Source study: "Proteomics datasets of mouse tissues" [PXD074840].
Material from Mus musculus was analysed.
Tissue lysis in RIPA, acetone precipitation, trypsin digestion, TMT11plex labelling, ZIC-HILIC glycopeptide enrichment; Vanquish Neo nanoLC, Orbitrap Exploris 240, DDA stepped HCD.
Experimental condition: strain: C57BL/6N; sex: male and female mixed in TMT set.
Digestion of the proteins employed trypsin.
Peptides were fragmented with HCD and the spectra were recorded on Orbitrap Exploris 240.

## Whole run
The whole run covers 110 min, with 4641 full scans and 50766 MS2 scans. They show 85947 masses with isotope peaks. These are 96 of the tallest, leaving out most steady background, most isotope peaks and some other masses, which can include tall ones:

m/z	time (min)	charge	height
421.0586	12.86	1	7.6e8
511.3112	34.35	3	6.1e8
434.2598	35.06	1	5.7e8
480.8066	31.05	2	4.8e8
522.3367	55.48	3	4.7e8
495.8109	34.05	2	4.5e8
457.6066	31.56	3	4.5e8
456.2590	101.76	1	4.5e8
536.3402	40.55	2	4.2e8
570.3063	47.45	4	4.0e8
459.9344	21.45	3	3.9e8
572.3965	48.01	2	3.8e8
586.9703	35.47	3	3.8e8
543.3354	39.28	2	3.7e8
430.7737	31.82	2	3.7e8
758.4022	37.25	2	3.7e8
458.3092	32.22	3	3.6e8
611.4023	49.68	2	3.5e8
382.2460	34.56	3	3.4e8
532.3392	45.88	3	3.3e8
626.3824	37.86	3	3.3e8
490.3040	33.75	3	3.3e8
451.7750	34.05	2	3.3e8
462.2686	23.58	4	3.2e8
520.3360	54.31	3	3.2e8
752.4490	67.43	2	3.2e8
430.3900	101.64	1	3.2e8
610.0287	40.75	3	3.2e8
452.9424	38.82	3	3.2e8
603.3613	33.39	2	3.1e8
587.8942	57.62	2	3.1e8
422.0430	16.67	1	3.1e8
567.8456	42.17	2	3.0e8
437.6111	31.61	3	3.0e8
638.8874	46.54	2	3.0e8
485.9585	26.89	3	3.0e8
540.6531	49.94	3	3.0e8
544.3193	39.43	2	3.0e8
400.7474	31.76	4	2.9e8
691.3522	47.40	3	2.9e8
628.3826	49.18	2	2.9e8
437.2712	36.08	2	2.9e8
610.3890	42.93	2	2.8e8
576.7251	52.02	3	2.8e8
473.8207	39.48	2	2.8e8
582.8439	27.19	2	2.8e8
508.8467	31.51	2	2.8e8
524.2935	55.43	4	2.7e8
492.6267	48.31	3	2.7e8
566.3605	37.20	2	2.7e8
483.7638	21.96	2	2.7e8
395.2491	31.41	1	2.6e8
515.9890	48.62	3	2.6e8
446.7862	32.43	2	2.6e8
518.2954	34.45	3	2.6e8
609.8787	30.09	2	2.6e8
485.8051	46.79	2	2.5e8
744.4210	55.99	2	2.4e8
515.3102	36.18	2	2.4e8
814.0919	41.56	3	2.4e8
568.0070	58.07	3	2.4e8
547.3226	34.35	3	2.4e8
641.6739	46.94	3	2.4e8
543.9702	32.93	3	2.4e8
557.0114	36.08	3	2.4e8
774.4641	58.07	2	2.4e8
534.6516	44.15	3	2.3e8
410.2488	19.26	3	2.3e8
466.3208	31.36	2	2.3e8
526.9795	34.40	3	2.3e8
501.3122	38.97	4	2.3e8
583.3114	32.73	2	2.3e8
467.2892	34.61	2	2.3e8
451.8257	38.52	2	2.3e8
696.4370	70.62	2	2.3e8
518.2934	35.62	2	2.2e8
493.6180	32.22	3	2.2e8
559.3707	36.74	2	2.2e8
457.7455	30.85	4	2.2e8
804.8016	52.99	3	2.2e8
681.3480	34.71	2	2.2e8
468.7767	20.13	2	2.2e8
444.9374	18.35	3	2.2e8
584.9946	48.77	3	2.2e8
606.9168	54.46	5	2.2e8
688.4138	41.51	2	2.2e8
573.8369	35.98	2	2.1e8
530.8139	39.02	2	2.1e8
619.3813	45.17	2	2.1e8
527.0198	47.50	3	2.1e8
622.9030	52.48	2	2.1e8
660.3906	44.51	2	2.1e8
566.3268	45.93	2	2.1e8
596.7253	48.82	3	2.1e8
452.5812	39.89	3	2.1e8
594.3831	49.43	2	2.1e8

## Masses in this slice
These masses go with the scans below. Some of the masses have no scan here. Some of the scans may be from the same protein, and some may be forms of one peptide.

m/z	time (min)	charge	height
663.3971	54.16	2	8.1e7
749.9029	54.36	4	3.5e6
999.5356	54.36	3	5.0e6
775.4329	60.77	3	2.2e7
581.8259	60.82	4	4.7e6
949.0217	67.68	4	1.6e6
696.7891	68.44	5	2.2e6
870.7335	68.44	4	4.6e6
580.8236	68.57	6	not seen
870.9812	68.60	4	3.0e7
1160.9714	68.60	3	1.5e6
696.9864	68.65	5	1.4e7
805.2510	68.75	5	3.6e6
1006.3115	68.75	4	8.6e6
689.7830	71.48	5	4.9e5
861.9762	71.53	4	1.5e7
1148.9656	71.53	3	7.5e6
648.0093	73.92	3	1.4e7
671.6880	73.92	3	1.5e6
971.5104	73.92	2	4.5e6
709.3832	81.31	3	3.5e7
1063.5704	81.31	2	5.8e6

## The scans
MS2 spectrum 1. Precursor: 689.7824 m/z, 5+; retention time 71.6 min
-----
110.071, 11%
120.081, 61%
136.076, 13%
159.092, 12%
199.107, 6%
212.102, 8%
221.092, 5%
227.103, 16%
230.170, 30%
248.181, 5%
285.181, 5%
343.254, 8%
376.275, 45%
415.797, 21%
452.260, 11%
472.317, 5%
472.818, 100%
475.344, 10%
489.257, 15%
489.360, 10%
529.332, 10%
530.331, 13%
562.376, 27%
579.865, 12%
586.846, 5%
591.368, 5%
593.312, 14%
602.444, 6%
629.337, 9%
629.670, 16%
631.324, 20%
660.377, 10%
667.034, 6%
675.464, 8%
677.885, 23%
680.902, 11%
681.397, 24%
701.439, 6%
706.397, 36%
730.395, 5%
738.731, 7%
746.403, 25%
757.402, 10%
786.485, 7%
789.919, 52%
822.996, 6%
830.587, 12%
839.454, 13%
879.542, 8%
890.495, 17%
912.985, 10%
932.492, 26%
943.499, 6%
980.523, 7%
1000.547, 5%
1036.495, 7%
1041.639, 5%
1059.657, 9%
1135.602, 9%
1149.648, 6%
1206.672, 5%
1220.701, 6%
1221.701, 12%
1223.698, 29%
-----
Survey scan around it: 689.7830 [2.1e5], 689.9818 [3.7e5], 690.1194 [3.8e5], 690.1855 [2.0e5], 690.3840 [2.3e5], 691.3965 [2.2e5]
Ranked matches: {"[TMT6plex]-DATNVGDEGGFAPNILENK[TMT6plex]EALELLK[TMT6plex]": "90%"}
Matched peaks: {"y1": 376.275, "y2": 489.360, "y3": 602.444, "y10^2+": 822.996, "y11^2+": 879.542, "y14^2+": 1041.639, "b4": 631.324, "b5": 730.395, "imm(F)": 120.081, "intact tag": 230.170}

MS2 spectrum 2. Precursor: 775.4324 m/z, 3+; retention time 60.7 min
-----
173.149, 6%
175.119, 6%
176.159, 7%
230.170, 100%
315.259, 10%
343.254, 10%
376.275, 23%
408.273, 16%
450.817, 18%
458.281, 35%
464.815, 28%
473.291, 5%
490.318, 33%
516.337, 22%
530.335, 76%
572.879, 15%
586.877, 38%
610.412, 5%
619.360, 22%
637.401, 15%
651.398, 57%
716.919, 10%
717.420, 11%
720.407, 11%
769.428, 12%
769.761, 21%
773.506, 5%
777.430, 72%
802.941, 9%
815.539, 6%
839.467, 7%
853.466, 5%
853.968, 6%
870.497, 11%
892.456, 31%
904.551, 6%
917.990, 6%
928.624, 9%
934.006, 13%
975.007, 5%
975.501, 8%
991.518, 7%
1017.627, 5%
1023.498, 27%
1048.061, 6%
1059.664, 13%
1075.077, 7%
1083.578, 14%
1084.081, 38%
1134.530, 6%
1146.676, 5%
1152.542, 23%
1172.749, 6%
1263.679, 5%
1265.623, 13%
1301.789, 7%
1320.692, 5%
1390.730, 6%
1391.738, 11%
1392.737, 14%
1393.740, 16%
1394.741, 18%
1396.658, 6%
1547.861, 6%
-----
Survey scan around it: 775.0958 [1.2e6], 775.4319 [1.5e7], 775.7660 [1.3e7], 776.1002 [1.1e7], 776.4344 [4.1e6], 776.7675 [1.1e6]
Ranked matches: {"[TMT6plex]-IDK[TMT6plex]LMIEMDGTENK[TMT6plex]": "99%"}
Matched peaks: {"y1": 376.275, "y2": 490.318, "y3": 619.360, "y4": 720.407, "y5": 777.430, "y6": 892.456, "y7": 1023.498, "y8": 1152.542, "y9": 1265.623, "y10": 1396.658, "y12^2+": 934.006, "y13^2+": 991.518, "b1": 343.254, "b2": 458.281, "b3": 815.539, "b3^2+": 408.273, "b4": 928.624, "b4^2+": 464.815, "b5": 1059.664, "b5^2+": 530.335, "b6": 1172.749, "b6^2+": 586.877, "b7": 1301.789, "b7^2+": 651.398, "b8^2+": 716.919, "b9": 1547.861, "b10^2+": 802.941, "b11^2+": 853.466, "b12^2+": 917.990, "b13^2+": 975.007, "y2-NH3": 473.291, "y8-H2O": 1134.530, "a1": 315.259, "precursor-H2O^3+": 769.428, "precursor-NH3^3+": 769.761, "int. DK[TMT6plex]LM": 717.420, "intact tag": 230.170, "b11^2+ isotope": 853.968, "b13^2+ isotope": 975.501}

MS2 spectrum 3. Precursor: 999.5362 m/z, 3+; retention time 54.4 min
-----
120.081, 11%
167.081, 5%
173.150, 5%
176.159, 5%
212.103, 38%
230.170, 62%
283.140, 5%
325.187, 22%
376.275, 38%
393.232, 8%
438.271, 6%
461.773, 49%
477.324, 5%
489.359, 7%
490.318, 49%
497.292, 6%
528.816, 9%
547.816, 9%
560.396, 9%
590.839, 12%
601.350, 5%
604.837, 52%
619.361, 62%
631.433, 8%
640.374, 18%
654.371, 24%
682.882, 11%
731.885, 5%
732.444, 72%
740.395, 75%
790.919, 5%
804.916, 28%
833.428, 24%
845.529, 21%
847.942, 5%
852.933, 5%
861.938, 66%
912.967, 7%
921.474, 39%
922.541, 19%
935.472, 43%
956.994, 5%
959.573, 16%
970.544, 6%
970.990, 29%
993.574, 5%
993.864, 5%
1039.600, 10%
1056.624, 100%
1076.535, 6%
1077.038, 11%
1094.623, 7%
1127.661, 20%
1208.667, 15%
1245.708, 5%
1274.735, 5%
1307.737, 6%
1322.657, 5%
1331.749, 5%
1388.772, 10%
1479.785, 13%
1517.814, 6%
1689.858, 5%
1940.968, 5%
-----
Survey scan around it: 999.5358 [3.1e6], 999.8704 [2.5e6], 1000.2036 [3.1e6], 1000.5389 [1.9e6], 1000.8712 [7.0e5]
Ranked matches: {"[TMT6plex]-YGK[TMT6plex]DATNVGDEGGFAPNILENK[TMT6plex]": "99%"}
Matched peaks: {"y1": 376.275, "y2": 490.318, "y3": 619.361, "y4": 732.444, "y5": 845.529, "y6": 959.573, "y7": 1056.624, "y7^2+": 528.816, "y8": 1127.661, "y9": 1274.735, "y10": 1331.749, "y11": 1388.772, "y12": 1517.814, "y14": 1689.858, "b1": 393.232, "b4": 922.541, "b4^2+": 461.773, "b5": 993.574, "b5^2+": 497.292, "b6": 1094.623, "b6^2+": 547.816, "b7": 1208.667, "b7^2+": 604.837, "b8": 1307.737, "b8^2+": 654.371, "b9^2+": 682.882, "b10": 1479.785, "b10^2+": 740.395, "b11^2+": 804.916, "b12^2+": 833.428, "b13^2+": 861.938, "b14^2+": 935.472, "b15": 1940.968, "b15^2+": 970.990, "b17^2+": 1076.535, "y3-H2O": 601.350, "y7-NH3": 1039.600, "b10-NH3^2+": 731.885, "b13-H2O^2+": 852.933, "precursor-NH3^3+": 993.864, "int. PN": 212.103, "int. APN": 283.140, "int. PNI": 325.187, "int. PNIL": 438.271, "imm(F)": 120.081, "intact tag": 230.170, "b17^2+ isotope": 1077.038}

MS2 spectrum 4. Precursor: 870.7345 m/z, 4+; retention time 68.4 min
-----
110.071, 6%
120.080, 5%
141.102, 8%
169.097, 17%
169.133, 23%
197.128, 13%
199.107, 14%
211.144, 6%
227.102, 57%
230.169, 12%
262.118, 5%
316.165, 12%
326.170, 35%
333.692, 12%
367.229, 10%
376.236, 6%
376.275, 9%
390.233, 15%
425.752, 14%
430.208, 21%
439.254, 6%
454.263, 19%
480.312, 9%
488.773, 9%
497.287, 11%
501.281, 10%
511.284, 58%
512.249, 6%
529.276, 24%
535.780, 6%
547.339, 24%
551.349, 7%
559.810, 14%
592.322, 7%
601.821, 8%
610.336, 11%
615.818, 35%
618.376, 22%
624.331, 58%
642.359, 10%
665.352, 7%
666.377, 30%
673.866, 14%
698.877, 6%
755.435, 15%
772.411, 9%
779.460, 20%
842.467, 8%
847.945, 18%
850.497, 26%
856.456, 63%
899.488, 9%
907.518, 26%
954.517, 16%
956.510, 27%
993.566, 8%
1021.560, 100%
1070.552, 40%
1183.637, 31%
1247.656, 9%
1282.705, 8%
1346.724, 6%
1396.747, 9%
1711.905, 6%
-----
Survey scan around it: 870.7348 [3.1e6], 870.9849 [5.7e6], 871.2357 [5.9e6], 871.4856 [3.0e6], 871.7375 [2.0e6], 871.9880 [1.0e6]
Ranked matches: {"[TMT6plex]-HIADLAGNPEVILPVPAFNVINGGSHAGNK[TMT6plex]": "99%"}
Matched peaks: {"y1": 376.275, "y3": 547.339, "y4": 618.376, "y5": 755.435, "y6": 842.467, "y7": 899.488, "y8": 956.510, "y9": 1070.552, "y9^2+": 535.780, "y10": 1183.637, "y10^2+": 592.322, "y11": 1282.705, "y12": 1396.747, "y12^2+": 698.877, "y13^2+": 772.411, "y15": 1711.905, "y15^2+": 856.456, "y17^2+": 954.517, "b1": 367.229, "b2": 480.312, "b3": 551.349, "b4": 666.377, "b4^2+": 333.692, "b5": 779.460, "b5^2+": 390.233, "b6": 850.497, "b6^2+": 425.752, "b7": 907.518, "b7^2+": 454.263, "b8": 1021.560, "b8^2+": 511.284, "b9^2+": 559.810, "b10": 1247.656, "b10^2+": 624.331, "b11": 1346.724, "b11^2+": 673.866, "y15-NH3^2+": 847.945, "b10-NH3^2+": 615.818, "b11-NH3^2+": 665.352, "a8": 993.566, "int. PA-CO": 141.102, "int. PA": 169.097, "int. PV-CO": 169.133, "int. PV": 197.128, "int. PE-CO": 199.107, "int. LP": 211.144, "int. PE": 227.102, "int. FN": 262.118, "int. PAF": 316.165, "int. PEV": 326.170, "int. PAFN": 430.208, "int. PEVI": 439.254, "int. PAFNV": 529.276, "int. PAFNVI": 642.359, "imm(H)": 110.071, "imm(F)": 120.080, "intact tag": 230.169}

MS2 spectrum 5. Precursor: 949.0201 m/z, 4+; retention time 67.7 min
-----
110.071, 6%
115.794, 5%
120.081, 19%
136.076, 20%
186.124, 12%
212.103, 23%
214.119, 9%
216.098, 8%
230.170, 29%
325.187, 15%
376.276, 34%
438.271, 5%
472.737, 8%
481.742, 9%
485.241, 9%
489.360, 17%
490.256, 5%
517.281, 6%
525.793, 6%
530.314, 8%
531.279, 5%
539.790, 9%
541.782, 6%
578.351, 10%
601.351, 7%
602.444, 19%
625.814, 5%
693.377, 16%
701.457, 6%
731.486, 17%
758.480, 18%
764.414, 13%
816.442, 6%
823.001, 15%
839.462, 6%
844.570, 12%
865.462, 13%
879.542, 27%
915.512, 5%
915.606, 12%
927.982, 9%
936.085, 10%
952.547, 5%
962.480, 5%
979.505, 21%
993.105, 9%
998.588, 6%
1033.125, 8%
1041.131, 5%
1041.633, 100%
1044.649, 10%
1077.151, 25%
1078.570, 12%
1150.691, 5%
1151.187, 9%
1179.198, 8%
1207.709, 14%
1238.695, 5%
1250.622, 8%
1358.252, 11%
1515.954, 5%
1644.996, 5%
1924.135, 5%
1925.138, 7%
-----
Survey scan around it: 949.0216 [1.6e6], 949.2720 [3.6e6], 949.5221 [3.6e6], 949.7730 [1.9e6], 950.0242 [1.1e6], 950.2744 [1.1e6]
Against scan 1, the neutral mass is about 348.18 Da heavier. Shared peaks include scan 1's y1, y2, y3, y10^2+, y11^2+ and y14^2+. Shifted by that mass: that scan's b4 to 979.505 (b7 here), b5 to 1078.570 (b8 here).
Ranked matches: {"YGK[TMT6plex]DATNVGDEGGFAPNILENK[TMT6plex]EALELLK[TMT6plex]": "99%"}
Matched peaks: {"y1": 376.276, "y2": 489.360, "y3": 602.444, "y4": 731.486, "y5": 844.570, "y6": 915.606, "y7": 1044.649, "y8^2+": 701.457, "y9": 1515.954, "y9^2+": 758.480, "y10": 1644.996, "y10^2+": 823.001, "y11^2+": 879.542, "y12^2+": 936.085, "y13^2+": 993.105, "y14^2+": 1041.633, "y15^2+": 1077.151, "y16^2+": 1150.691, "y17^2+": 1179.198, "y18^2+": 1207.709, "y21^2+": 1358.252, "b3": 578.351, "b4": 693.377, "b5": 764.414, "b6": 865.462, "b7": 979.505, "b7^2+": 490.256, "b8": 1078.570, "b8^2+": 539.790, "b10": 1250.622, "b10^2+": 625.814, "y14-NH3^2+": 1033.125, "b7-NH3": 962.480, "b7-NH3^2+": 481.742, "b8-NH3^2+": 531.279, "int. NV-CO": 186.124, "int. PN": 212.103, "int. NV": 214.119, "int. TN": 216.098, "int. PNI": 325.187, "int. PNIL": 438.271, "int. GK[TMT6plex]D": 530.314, "int. ENK[TMT6plex]": 601.351, "imm(F)": 120.081, "imm(Y)": 136.076, "intact tag": 230.170, "y16^2+ isotope": 1151.187}

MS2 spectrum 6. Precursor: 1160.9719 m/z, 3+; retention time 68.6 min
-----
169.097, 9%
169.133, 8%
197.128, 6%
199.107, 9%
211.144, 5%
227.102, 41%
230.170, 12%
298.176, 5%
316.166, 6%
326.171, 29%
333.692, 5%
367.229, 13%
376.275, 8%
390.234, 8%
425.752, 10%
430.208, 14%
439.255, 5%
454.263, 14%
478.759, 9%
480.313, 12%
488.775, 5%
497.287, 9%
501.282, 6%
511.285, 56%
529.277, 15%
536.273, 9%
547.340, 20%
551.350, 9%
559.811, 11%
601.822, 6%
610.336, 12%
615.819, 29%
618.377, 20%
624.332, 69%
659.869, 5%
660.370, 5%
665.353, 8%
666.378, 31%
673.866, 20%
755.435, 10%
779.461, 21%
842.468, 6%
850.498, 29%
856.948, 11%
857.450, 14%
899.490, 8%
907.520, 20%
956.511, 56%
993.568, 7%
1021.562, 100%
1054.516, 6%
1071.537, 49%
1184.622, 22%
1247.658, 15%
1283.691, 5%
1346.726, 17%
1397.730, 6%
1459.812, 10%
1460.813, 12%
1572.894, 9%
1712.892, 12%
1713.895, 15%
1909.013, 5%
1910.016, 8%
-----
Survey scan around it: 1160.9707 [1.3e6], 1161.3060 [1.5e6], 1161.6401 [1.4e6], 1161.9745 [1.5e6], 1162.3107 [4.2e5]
Compared with scan 4, this peptide measures about 0.98 Da heavier. Shared peaks include scan 4's b11^2+, y1, y3, y4, y5, y6, y7 and y8. Shifted by that mass, divided by the ion's charge: that scan's y9 to 1071.537, y9^2+ to 536.273, y10 to 1184.622, y11 to 1283.691, y12 to 1397.730.
Ranked matches: {"[TMT6plex]-HIADLAGNPEVILPVPAFNVIN[Deamidated]GGSHAGNK[TMT6plex]": "99%"}
Matched peaks: {"y1": 376.275, "y3": 547.340, "y4": 618.377, "y5": 755.435, "y6": 842.468, "y7": 899.490, "y8": 956.511, "y8^2+": 478.759, "y9": 1071.537, "y9^2+": 536.273, "y10": 1184.622, "y11": 1283.691, "y12": 1397.730, "y15": 1712.892, "y15^2+": 856.948, "y17": 1909.013, "b1": 367.229, "b2": 480.313, "b3": 551.350, "b4": 666.378, "b4^2+": 333.692, "b5": 779.461, "b5^2+": 390.234, "b6": 850.498, "b6^2+": 425.752, "b7": 907.520, "b7^2+": 454.263, "b8": 1021.562, "b8^2+": 511.285, "b9^2+": 559.811, "b10": 1247.658, "b10^2+": 624.332, "b11": 1346.726, "b11^2+": 673.866, "b12": 1459.812, "b13": 1572.894, "y9-NH3": 1054.516, "b10-NH3^2+": 615.819, "b11-NH3^2+": 665.353, "a8": 993.568, "int. PA": 169.097, "int. PV-CO": 169.133, "int. PV": 197.128, "int. PE-CO": 199.107, "int. LP": 211.144, "int. PE": 227.102, "int. PAF": 316.166, "int. PEV": 326.171, "int. PAFN": 430.208, "int. PEVI": 439.255, "int. PAFNV": 529.277, "intact tag": 230.170, "y15^2+ isotope": 857.450, "b12 isotope": 1460.813, "y15 isotope": 1713.895, "y17 isotope": 1910.016}

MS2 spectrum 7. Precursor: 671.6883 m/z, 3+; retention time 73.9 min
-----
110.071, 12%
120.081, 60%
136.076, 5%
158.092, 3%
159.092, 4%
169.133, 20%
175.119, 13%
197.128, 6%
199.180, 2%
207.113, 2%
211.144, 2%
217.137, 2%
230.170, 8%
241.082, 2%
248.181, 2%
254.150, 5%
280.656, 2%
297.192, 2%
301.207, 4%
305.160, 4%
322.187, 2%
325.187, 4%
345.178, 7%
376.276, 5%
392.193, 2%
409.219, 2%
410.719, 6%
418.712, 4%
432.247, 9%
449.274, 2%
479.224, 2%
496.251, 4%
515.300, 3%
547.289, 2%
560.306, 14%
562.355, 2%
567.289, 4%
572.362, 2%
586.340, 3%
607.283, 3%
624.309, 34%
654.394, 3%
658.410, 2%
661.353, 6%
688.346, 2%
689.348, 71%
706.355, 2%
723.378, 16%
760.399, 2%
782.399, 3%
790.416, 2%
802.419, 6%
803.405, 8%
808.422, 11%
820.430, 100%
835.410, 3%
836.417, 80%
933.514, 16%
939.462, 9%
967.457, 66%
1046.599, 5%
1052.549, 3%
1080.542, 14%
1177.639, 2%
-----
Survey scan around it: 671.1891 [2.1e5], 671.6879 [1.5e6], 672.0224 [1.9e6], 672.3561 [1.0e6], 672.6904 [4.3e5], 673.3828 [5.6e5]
Ranked matches: {"[TMT6plex]-AMQEFMILPVGASSFR": "99%"}
Matched peaks: {"y1": 175.119, "y2": 322.187, "y3": 409.219, "y4": 496.251, "y5": 567.289, "y6": 624.309, "y7": 723.378, "y8": 820.430, "y8^2+": 410.719, "y9": 933.514, "y10": 1046.599, "y11": 1177.639, "b1": 301.207, "b2": 432.247, "b3": 560.306, "b4": 689.348, "b5": 836.417, "b6": 967.457, "b7": 1080.542, "y1-NH3": 158.092, "y2-NH3": 305.160, "y3-NH3": 392.193, "y4-NH3": 479.224, "y6-NH3": 607.283, "y7-NH3": 706.355, "y8-H2O": 802.419, "y8-NH3": 803.405, "y14-H2O^2+": 782.399, "a4": 661.353, "a5": 808.422, "a6": 939.462, "a7": 1052.549, "int. PV-CO": 169.133, "int. PV": 197.128, "int. LP": 211.144, "int. PVG": 254.150, "int. PVGA": 325.187, "imm(F)": 120.081, "intact tag": 230.170}

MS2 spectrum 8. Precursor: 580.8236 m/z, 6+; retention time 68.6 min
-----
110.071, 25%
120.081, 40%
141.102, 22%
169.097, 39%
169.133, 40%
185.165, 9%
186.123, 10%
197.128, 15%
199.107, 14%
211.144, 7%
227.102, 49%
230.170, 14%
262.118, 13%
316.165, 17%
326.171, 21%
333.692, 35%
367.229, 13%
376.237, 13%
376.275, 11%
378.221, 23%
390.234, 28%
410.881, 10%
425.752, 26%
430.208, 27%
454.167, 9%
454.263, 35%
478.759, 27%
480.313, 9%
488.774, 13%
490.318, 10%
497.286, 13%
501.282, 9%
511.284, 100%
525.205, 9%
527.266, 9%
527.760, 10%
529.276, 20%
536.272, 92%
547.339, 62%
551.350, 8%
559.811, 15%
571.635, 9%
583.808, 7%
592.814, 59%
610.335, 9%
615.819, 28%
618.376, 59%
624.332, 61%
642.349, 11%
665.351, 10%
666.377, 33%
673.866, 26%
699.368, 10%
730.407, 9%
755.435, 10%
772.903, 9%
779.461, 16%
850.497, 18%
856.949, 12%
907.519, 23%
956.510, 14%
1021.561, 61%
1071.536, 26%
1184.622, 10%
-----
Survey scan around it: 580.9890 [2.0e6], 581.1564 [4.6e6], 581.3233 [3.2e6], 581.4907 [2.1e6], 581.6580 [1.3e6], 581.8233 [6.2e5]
Same neutral mass as scan 4, in a different charge state and at about the same time. The peaks in common include that scan's b9^2+, b10^2+, b11^2+, y1, y3, y4, y5 and y8.
Ranked matches: {"[TMT6plex]-HIADLAGNPEVILPVPAFNVINGGSHAGNK[TMT6plex]": "99%"}
Matched peaks: {"y1": 376.275, "y2": 490.318, "y3": 547.339, "y4": 618.376, "y5": 755.435, "y5^2+": 378.221, "y8": 956.510, "y8^2+": 478.759, "b1": 367.229, "b2": 480.313, "b3": 551.350, "b4": 666.377, "b4^2+": 333.692, "b5": 779.461, "b5^2+": 390.234, "b6": 850.497, "b6^2+": 425.752, "b7": 907.519, "b7^2+": 454.263, "b8": 1021.561, "b8^2+": 511.284, "b9^2+": 559.811, "b10^2+": 624.332, "b11^2+": 673.866, "b12^2+": 730.407, "y9-NH3^2+": 527.266, "y10-NH3^2+": 583.808, "b10-NH3^2+": 615.819, "b11-NH3^2+": 665.351, "int. PA-CO": 141.102, "int. PA": 169.097, "int. PV-CO": 169.133, "int. PV": 197.128, "int. PE-CO": 199.107, "int. LP": 211.144, "int. PE": 227.102, "int. FN": 262.118, "int. PAF": 316.165, "int. PEV": 326.171, "int. PAFN": 430.208, "int. PAFNV": 529.276, "imm(H)": 110.071, "imm(F)": 120.081, "intact tag": 230.170}

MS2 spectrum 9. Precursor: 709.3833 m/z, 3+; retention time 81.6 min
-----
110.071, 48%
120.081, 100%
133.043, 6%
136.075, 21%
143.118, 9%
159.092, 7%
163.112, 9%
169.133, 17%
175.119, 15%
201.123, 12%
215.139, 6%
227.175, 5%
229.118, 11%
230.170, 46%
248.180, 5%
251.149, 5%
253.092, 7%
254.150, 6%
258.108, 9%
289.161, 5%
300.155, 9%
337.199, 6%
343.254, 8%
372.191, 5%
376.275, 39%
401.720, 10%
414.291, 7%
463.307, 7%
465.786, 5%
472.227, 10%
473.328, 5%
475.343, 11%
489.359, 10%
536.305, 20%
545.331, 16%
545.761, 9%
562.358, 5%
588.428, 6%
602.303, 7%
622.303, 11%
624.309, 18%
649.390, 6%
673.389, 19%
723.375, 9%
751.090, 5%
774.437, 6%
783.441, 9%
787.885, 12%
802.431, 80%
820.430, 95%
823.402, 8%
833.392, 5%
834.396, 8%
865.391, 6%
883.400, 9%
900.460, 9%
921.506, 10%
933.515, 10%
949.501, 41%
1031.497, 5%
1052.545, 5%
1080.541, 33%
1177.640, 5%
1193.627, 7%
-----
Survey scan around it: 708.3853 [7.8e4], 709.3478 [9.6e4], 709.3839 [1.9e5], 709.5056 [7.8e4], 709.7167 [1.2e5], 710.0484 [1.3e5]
Relative to scan 7, this peptide measures about 113.08 Da heavier. Shared peaks include scan 7's y1, y6, y7, y8, y9 and y11. Moved by the same mass: that scan's b1 to 414.291 (b2 here), b2 to 545.331 (b3 here), b3 to 673.389 (b4 here), b4 to 802.431 (b5 here), b5 to 949.501 (b6 here).
Ranked matches: {"[TMT6plex]-LAMQEFMILPVGASSFR": "99%"}
Matched peaks: {"y1": 175.119, "y6": 624.309, "y7": 723.375, "y8": 820.430, "y9": 933.515, "y11": 1177.640, "b1": 343.254, "b2": 414.291, "b3": 545.331, "b4": 673.389, "b5": 802.431, "b6": 949.501, "b7": 1080.541, "b8": 1193.627, "a5": 774.437, "a6": 921.506, "a7": 1052.545, "int. IL": 227.175, "int. PVG": 254.150, "int. QE": 258.108, "imm(F)": 120.081, "intact tag": 230.170}

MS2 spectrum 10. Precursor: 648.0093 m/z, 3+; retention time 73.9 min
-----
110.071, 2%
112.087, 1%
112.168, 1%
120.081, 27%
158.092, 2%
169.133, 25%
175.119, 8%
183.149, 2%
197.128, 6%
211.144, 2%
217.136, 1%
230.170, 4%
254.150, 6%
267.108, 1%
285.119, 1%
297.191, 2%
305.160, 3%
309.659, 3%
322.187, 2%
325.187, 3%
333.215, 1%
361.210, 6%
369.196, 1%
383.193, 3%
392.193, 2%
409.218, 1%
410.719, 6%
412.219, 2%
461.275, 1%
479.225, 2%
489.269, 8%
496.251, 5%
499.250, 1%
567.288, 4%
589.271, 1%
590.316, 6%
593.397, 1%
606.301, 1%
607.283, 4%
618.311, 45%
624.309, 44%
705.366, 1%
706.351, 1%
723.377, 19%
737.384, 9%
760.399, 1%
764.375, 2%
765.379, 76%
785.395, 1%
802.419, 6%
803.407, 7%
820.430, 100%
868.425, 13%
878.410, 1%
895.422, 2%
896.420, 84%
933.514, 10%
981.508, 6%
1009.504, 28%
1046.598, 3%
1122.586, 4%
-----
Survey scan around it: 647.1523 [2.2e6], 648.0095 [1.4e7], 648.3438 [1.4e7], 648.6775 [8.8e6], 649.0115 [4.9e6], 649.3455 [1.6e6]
Against scan 7, this peptide measures about 71.04 Da lighter. The two peak together, so the shorter may have broken off the longer in the ion source. Shared peaks include scan 7's y4, y5, y6, y7, y8, y8^2+, y9 and y10. Shifted by that mass: that scan's b2 to 361.210 (b1 here), b3 to 489.269 (b2 here), b4 to 618.311 (b3 here), b5 to 765.379 (b4 here), b6 to 896.420 (b5 here).
Ranked matches: {"[TMT6plex]-MQEFMILPVGASSFR": "99%"}
Matched peaks: {"y1": 175.119, "y2": 322.187, "y3": 409.218, "y4": 496.251, "y5": 567.288, "y6": 624.309, "y7": 723.377, "y8": 820.430, "y8^2+": 410.719, "y9": 933.514, "y10": 1046.598, "b1": 361.210, "b2": 489.269, "b3": 618.311, "b4": 765.379, "b5": 896.420, "b6": 1009.504, "b7": 1122.586, "y1-NH3": 158.092, "y2-NH3": 305.160, "y3-NH3": 392.193, "y4-NH3": 479.225, "y6-H2O": 606.301, "y6-NH3": 607.283, "y7-H2O": 705.366, "y7-NH3": 706.351, "y8-H2O": 802.419, "y8-NH3": 803.407, "b5-H2O": 878.410, "a1": 333.215, "a2": 461.275, "a3": 590.316, "a4": 737.384, "a5": 868.425, "a6": 981.508, "int. PV-CO": 169.133, "int. LP-CO": 183.149, "int. PV": 197.128, "int. LP": 211.144, "int. PVG": 254.150, "int. PVGA": 325.187, "int. PVGAS": 412.219, "int. PVGASS": 499.250, "imm(R-NH3)": 112.087, "imm(F)": 120.081, "intact tag": 230.170}

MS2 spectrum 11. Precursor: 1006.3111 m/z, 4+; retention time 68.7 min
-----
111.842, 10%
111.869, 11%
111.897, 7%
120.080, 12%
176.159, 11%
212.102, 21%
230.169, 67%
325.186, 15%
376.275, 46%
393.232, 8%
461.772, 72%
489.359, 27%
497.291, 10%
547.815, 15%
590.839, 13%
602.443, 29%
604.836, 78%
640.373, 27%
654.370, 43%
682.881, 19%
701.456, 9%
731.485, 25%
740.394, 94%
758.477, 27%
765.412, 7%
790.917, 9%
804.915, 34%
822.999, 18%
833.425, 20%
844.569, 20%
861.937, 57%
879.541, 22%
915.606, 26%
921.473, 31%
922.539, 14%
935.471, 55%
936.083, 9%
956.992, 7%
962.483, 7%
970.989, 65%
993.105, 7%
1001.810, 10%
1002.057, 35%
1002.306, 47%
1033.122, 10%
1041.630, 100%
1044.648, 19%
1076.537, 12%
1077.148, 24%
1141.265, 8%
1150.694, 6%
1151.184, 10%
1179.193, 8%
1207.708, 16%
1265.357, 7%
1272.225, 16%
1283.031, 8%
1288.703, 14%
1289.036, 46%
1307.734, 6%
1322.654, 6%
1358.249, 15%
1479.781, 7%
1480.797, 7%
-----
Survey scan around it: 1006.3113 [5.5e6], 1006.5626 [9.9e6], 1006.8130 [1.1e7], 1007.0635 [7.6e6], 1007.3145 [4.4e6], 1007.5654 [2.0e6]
Relative to scan 5, this peptide measures about 229.16 Da heavier. Shared peaks include that scan's y11^2+, y12^2+, y13^2+, y14^2+, y15^2+, y17^2+, y18^2+ and y21^2+. Shifted by that mass, divided by the ion's charge: that scan's b4 to 922.539, b7^2+ to 604.836, b8 to 1307.734, b8^2+ to 654.370, b10 to 1479.781.
Ranked matches: {"[TMT6plex]-YGK[TMT6plex]DATNVGDEGGFAPNILENK[TMT6plex]EALELLK[TMT6plex]": "99%"}
Matched peaks: {"y1": 376.275, "y2": 489.359, "y3": 602.443, "y4": 731.485, "y5": 844.569, "y6": 915.606, "y7": 1044.648, "y8^2+": 701.456, "y9^2+": 758.477, "y10^2+": 822.999, "y11^2+": 879.541, "y12^2+": 936.083, "y13^2+": 993.105, "y14^2+": 1041.630, "y15^2+": 1077.148, "y17^2+": 1179.193, "y18^2+": 1207.708, "y19^2+": 1272.225, "y21^2+": 1358.249, "b1": 393.232, "b4": 922.539, "b4^2+": 461.772, "b5^2+": 497.291, "b6^2+": 547.815, "b7^2+": 604.836, "b8": 1307.734, "b8^2+": 654.370, "b9^2+": 682.881, "b10": 1479.781, "b10^2+": 740.394, "b11^2+": 804.915, "b12^2+": 833.425, "b13^2+": 861.937, "b14^2+": 935.471, "b15^2+": 970.989, "b17^2+": 1076.537, "y14-NH3^2+": 1033.122, "b15-NH3^2+": 962.483, "b22-H2O^2+": 1480.797, "precursor-H2O^4+": 1001.810, "precursor-NH3^4+": 1002.057, "int. PN": 212.102, "int. PNI": 325.186, "imm(F)": 120.080, "intact tag": 230.169, "precursor-NH3^4+ isotope": 1002.306}

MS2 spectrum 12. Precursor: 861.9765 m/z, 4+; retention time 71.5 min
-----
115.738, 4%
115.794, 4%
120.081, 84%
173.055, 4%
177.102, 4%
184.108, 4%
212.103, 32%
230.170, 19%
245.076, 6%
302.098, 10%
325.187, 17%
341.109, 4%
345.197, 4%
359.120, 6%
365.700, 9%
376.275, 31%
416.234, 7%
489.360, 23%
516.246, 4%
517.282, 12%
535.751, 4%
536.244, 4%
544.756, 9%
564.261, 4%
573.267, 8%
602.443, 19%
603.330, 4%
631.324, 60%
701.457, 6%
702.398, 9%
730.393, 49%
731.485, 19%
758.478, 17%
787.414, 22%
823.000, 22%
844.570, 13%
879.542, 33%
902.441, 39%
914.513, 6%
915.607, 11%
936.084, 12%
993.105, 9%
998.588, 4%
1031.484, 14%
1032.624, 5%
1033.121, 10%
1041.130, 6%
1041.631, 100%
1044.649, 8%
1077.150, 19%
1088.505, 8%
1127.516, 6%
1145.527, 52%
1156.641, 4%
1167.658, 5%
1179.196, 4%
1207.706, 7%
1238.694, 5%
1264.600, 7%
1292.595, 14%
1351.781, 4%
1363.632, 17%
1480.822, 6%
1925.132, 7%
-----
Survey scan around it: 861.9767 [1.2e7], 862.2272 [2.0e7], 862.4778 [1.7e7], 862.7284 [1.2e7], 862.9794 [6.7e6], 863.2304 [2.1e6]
The same neutral mass as scan 1, in a different charge state and at about the same time. The peaks in common include scan 1's b4, b5, y1, y2, y3, y10^2+, y11^2+ and y14^2+.
Ranked matches: {"[TMT6plex]-DATNVGDEGGFAPNILENK[TMT6plex]EALELLK[TMT6plex]": "99%"}
Matched peaks: {"y1": 376.275, "y2": 489.360, "y3": 602.443, "y4": 731.485, "y5": 844.570, "y6": 915.607, "y7": 1044.649, "y8^2+": 701.457, "y9^2+": 758.478, "y10^2+": 823.000, "y11^2+": 879.542, "y12^2+": 936.084, "y13^2+": 993.105, "y14^2+": 1041.631, "y15^2+": 1077.150, "y17^2+": 1179.196, "y18^2+": 1207.706, "b1": 345.197, "b2": 416.234, "b3": 517.282, "b4": 631.324, "b5": 730.393, "b6": 787.414, "b7": 902.441, "b8": 1031.484, "b9": 1088.505, "b10": 1145.527, "b11": 1292.595, "b12": 1363.632, "y14-H2O^2+": 1032.624, "y14-NH3^2+": 1033.121, "b10-H2O": 1127.516, "a4": 603.330, "a5": 702.398, "a11": 1264.600, "int. GD": 173.055, "int. PN-CO": 184.108, "int. PN": 212.103, "int. DE": 245.076, "int. GDE": 302.098, "int. PNI": 325.187, "int. GDEG": 359.120, "imm(F)": 120.081, "intact tag": 230.170}

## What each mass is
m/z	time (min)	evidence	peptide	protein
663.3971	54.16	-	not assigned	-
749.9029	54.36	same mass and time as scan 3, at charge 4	[TMT6plex]-YGK[TMT6plex]DATNVGDEGGFAPNILENK[TMT6plex]	Eno1
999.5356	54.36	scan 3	[TMT6plex]-YGK[TMT6plex]DATNVGDEGGFAPNILENK[TMT6plex]	Eno1
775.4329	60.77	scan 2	[TMT6plex]-IDK[TMT6plex]LMIEMDGTENK[TMT6plex]	Eno1
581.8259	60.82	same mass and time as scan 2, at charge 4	[TMT6plex]-IDK[TMT6plex]LMIEMDGTENK[TMT6plex]	Eno1
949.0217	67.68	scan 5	YGK[TMT6plex]DATNVGDEGGFAPNILENK[TMT6plex]EALELLK[TMT6plex]	Eno1
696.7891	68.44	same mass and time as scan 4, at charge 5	[TMT6plex]-HIADLAGNPEVILPVPAFNVINGGSHAGNK[TMT6plex]	Eno1
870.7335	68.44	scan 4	[TMT6plex]-HIADLAGNPEVILPVPAFNVINGGSHAGNK[TMT6plex]	Eno1
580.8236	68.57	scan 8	[TMT6plex]-HIADLAGNPEVILPVPAFNVINGGSHAGNK[TMT6plex]	Eno1
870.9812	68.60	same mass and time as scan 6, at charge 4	[TMT6plex]-HIADLAGNPEVILPVPAFNVIN[Deamidated]GGSHAGNK[TMT6plex]	Eno1
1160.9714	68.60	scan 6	[TMT6plex]-HIADLAGNPEVILPVPAFNVIN[Deamidated]GGSHAGNK[TMT6plex]	Eno1
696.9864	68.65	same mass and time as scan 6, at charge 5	[TMT6plex]-HIADLAGNPEVILPVPAFNVIN[Deamidated]GGSHAGNK[TMT6plex]	Eno1
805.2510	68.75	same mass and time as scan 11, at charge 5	[TMT6plex]-YGK[TMT6plex]DATNVGDEGGFAPNILENK[TMT6plex]EALELLK[TMT6plex]	Eno1
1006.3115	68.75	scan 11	[TMT6plex]-YGK[TMT6plex]DATNVGDEGGFAPNILENK[TMT6plex]EALELLK[TMT6plex]	Eno1
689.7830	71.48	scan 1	[TMT6plex]-DATNVGDEGGFAPNILENK[TMT6plex]EALELLK[TMT6plex]	Eno1
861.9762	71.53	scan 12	[TMT6plex]-DATNVGDEGGFAPNILENK[TMT6plex]EALELLK[TMT6plex]	Eno1
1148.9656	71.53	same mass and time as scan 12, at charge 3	[TMT6plex]-DATNVGDEGGFAPNILENK[TMT6plex]EALELLK[TMT6plex]	Eno1
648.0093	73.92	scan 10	[TMT6plex]-MQEFMILPVGASSFR	Eno1
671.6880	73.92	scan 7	[TMT6plex]-AMQEFMILPVGASSFR	Eno1
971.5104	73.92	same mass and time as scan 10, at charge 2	[TMT6plex]-MQEFMILPVGASSFR	Eno1
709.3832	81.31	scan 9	[TMT6plex]-LAMQEFMILPVGASSFR	Eno1
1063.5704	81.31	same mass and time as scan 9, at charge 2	[TMT6plex]-LAMQEFMILPVGASSFR	Eno1

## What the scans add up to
- Scans 1, 2, 3, 4, 5, 6, 7, 8, 9, 10, 11 and 12: 8 peptides of Alpha-enolase (Eno1, P17182). These scans cover residues 90-103, 133-179 and 200-228 of its 434 residues.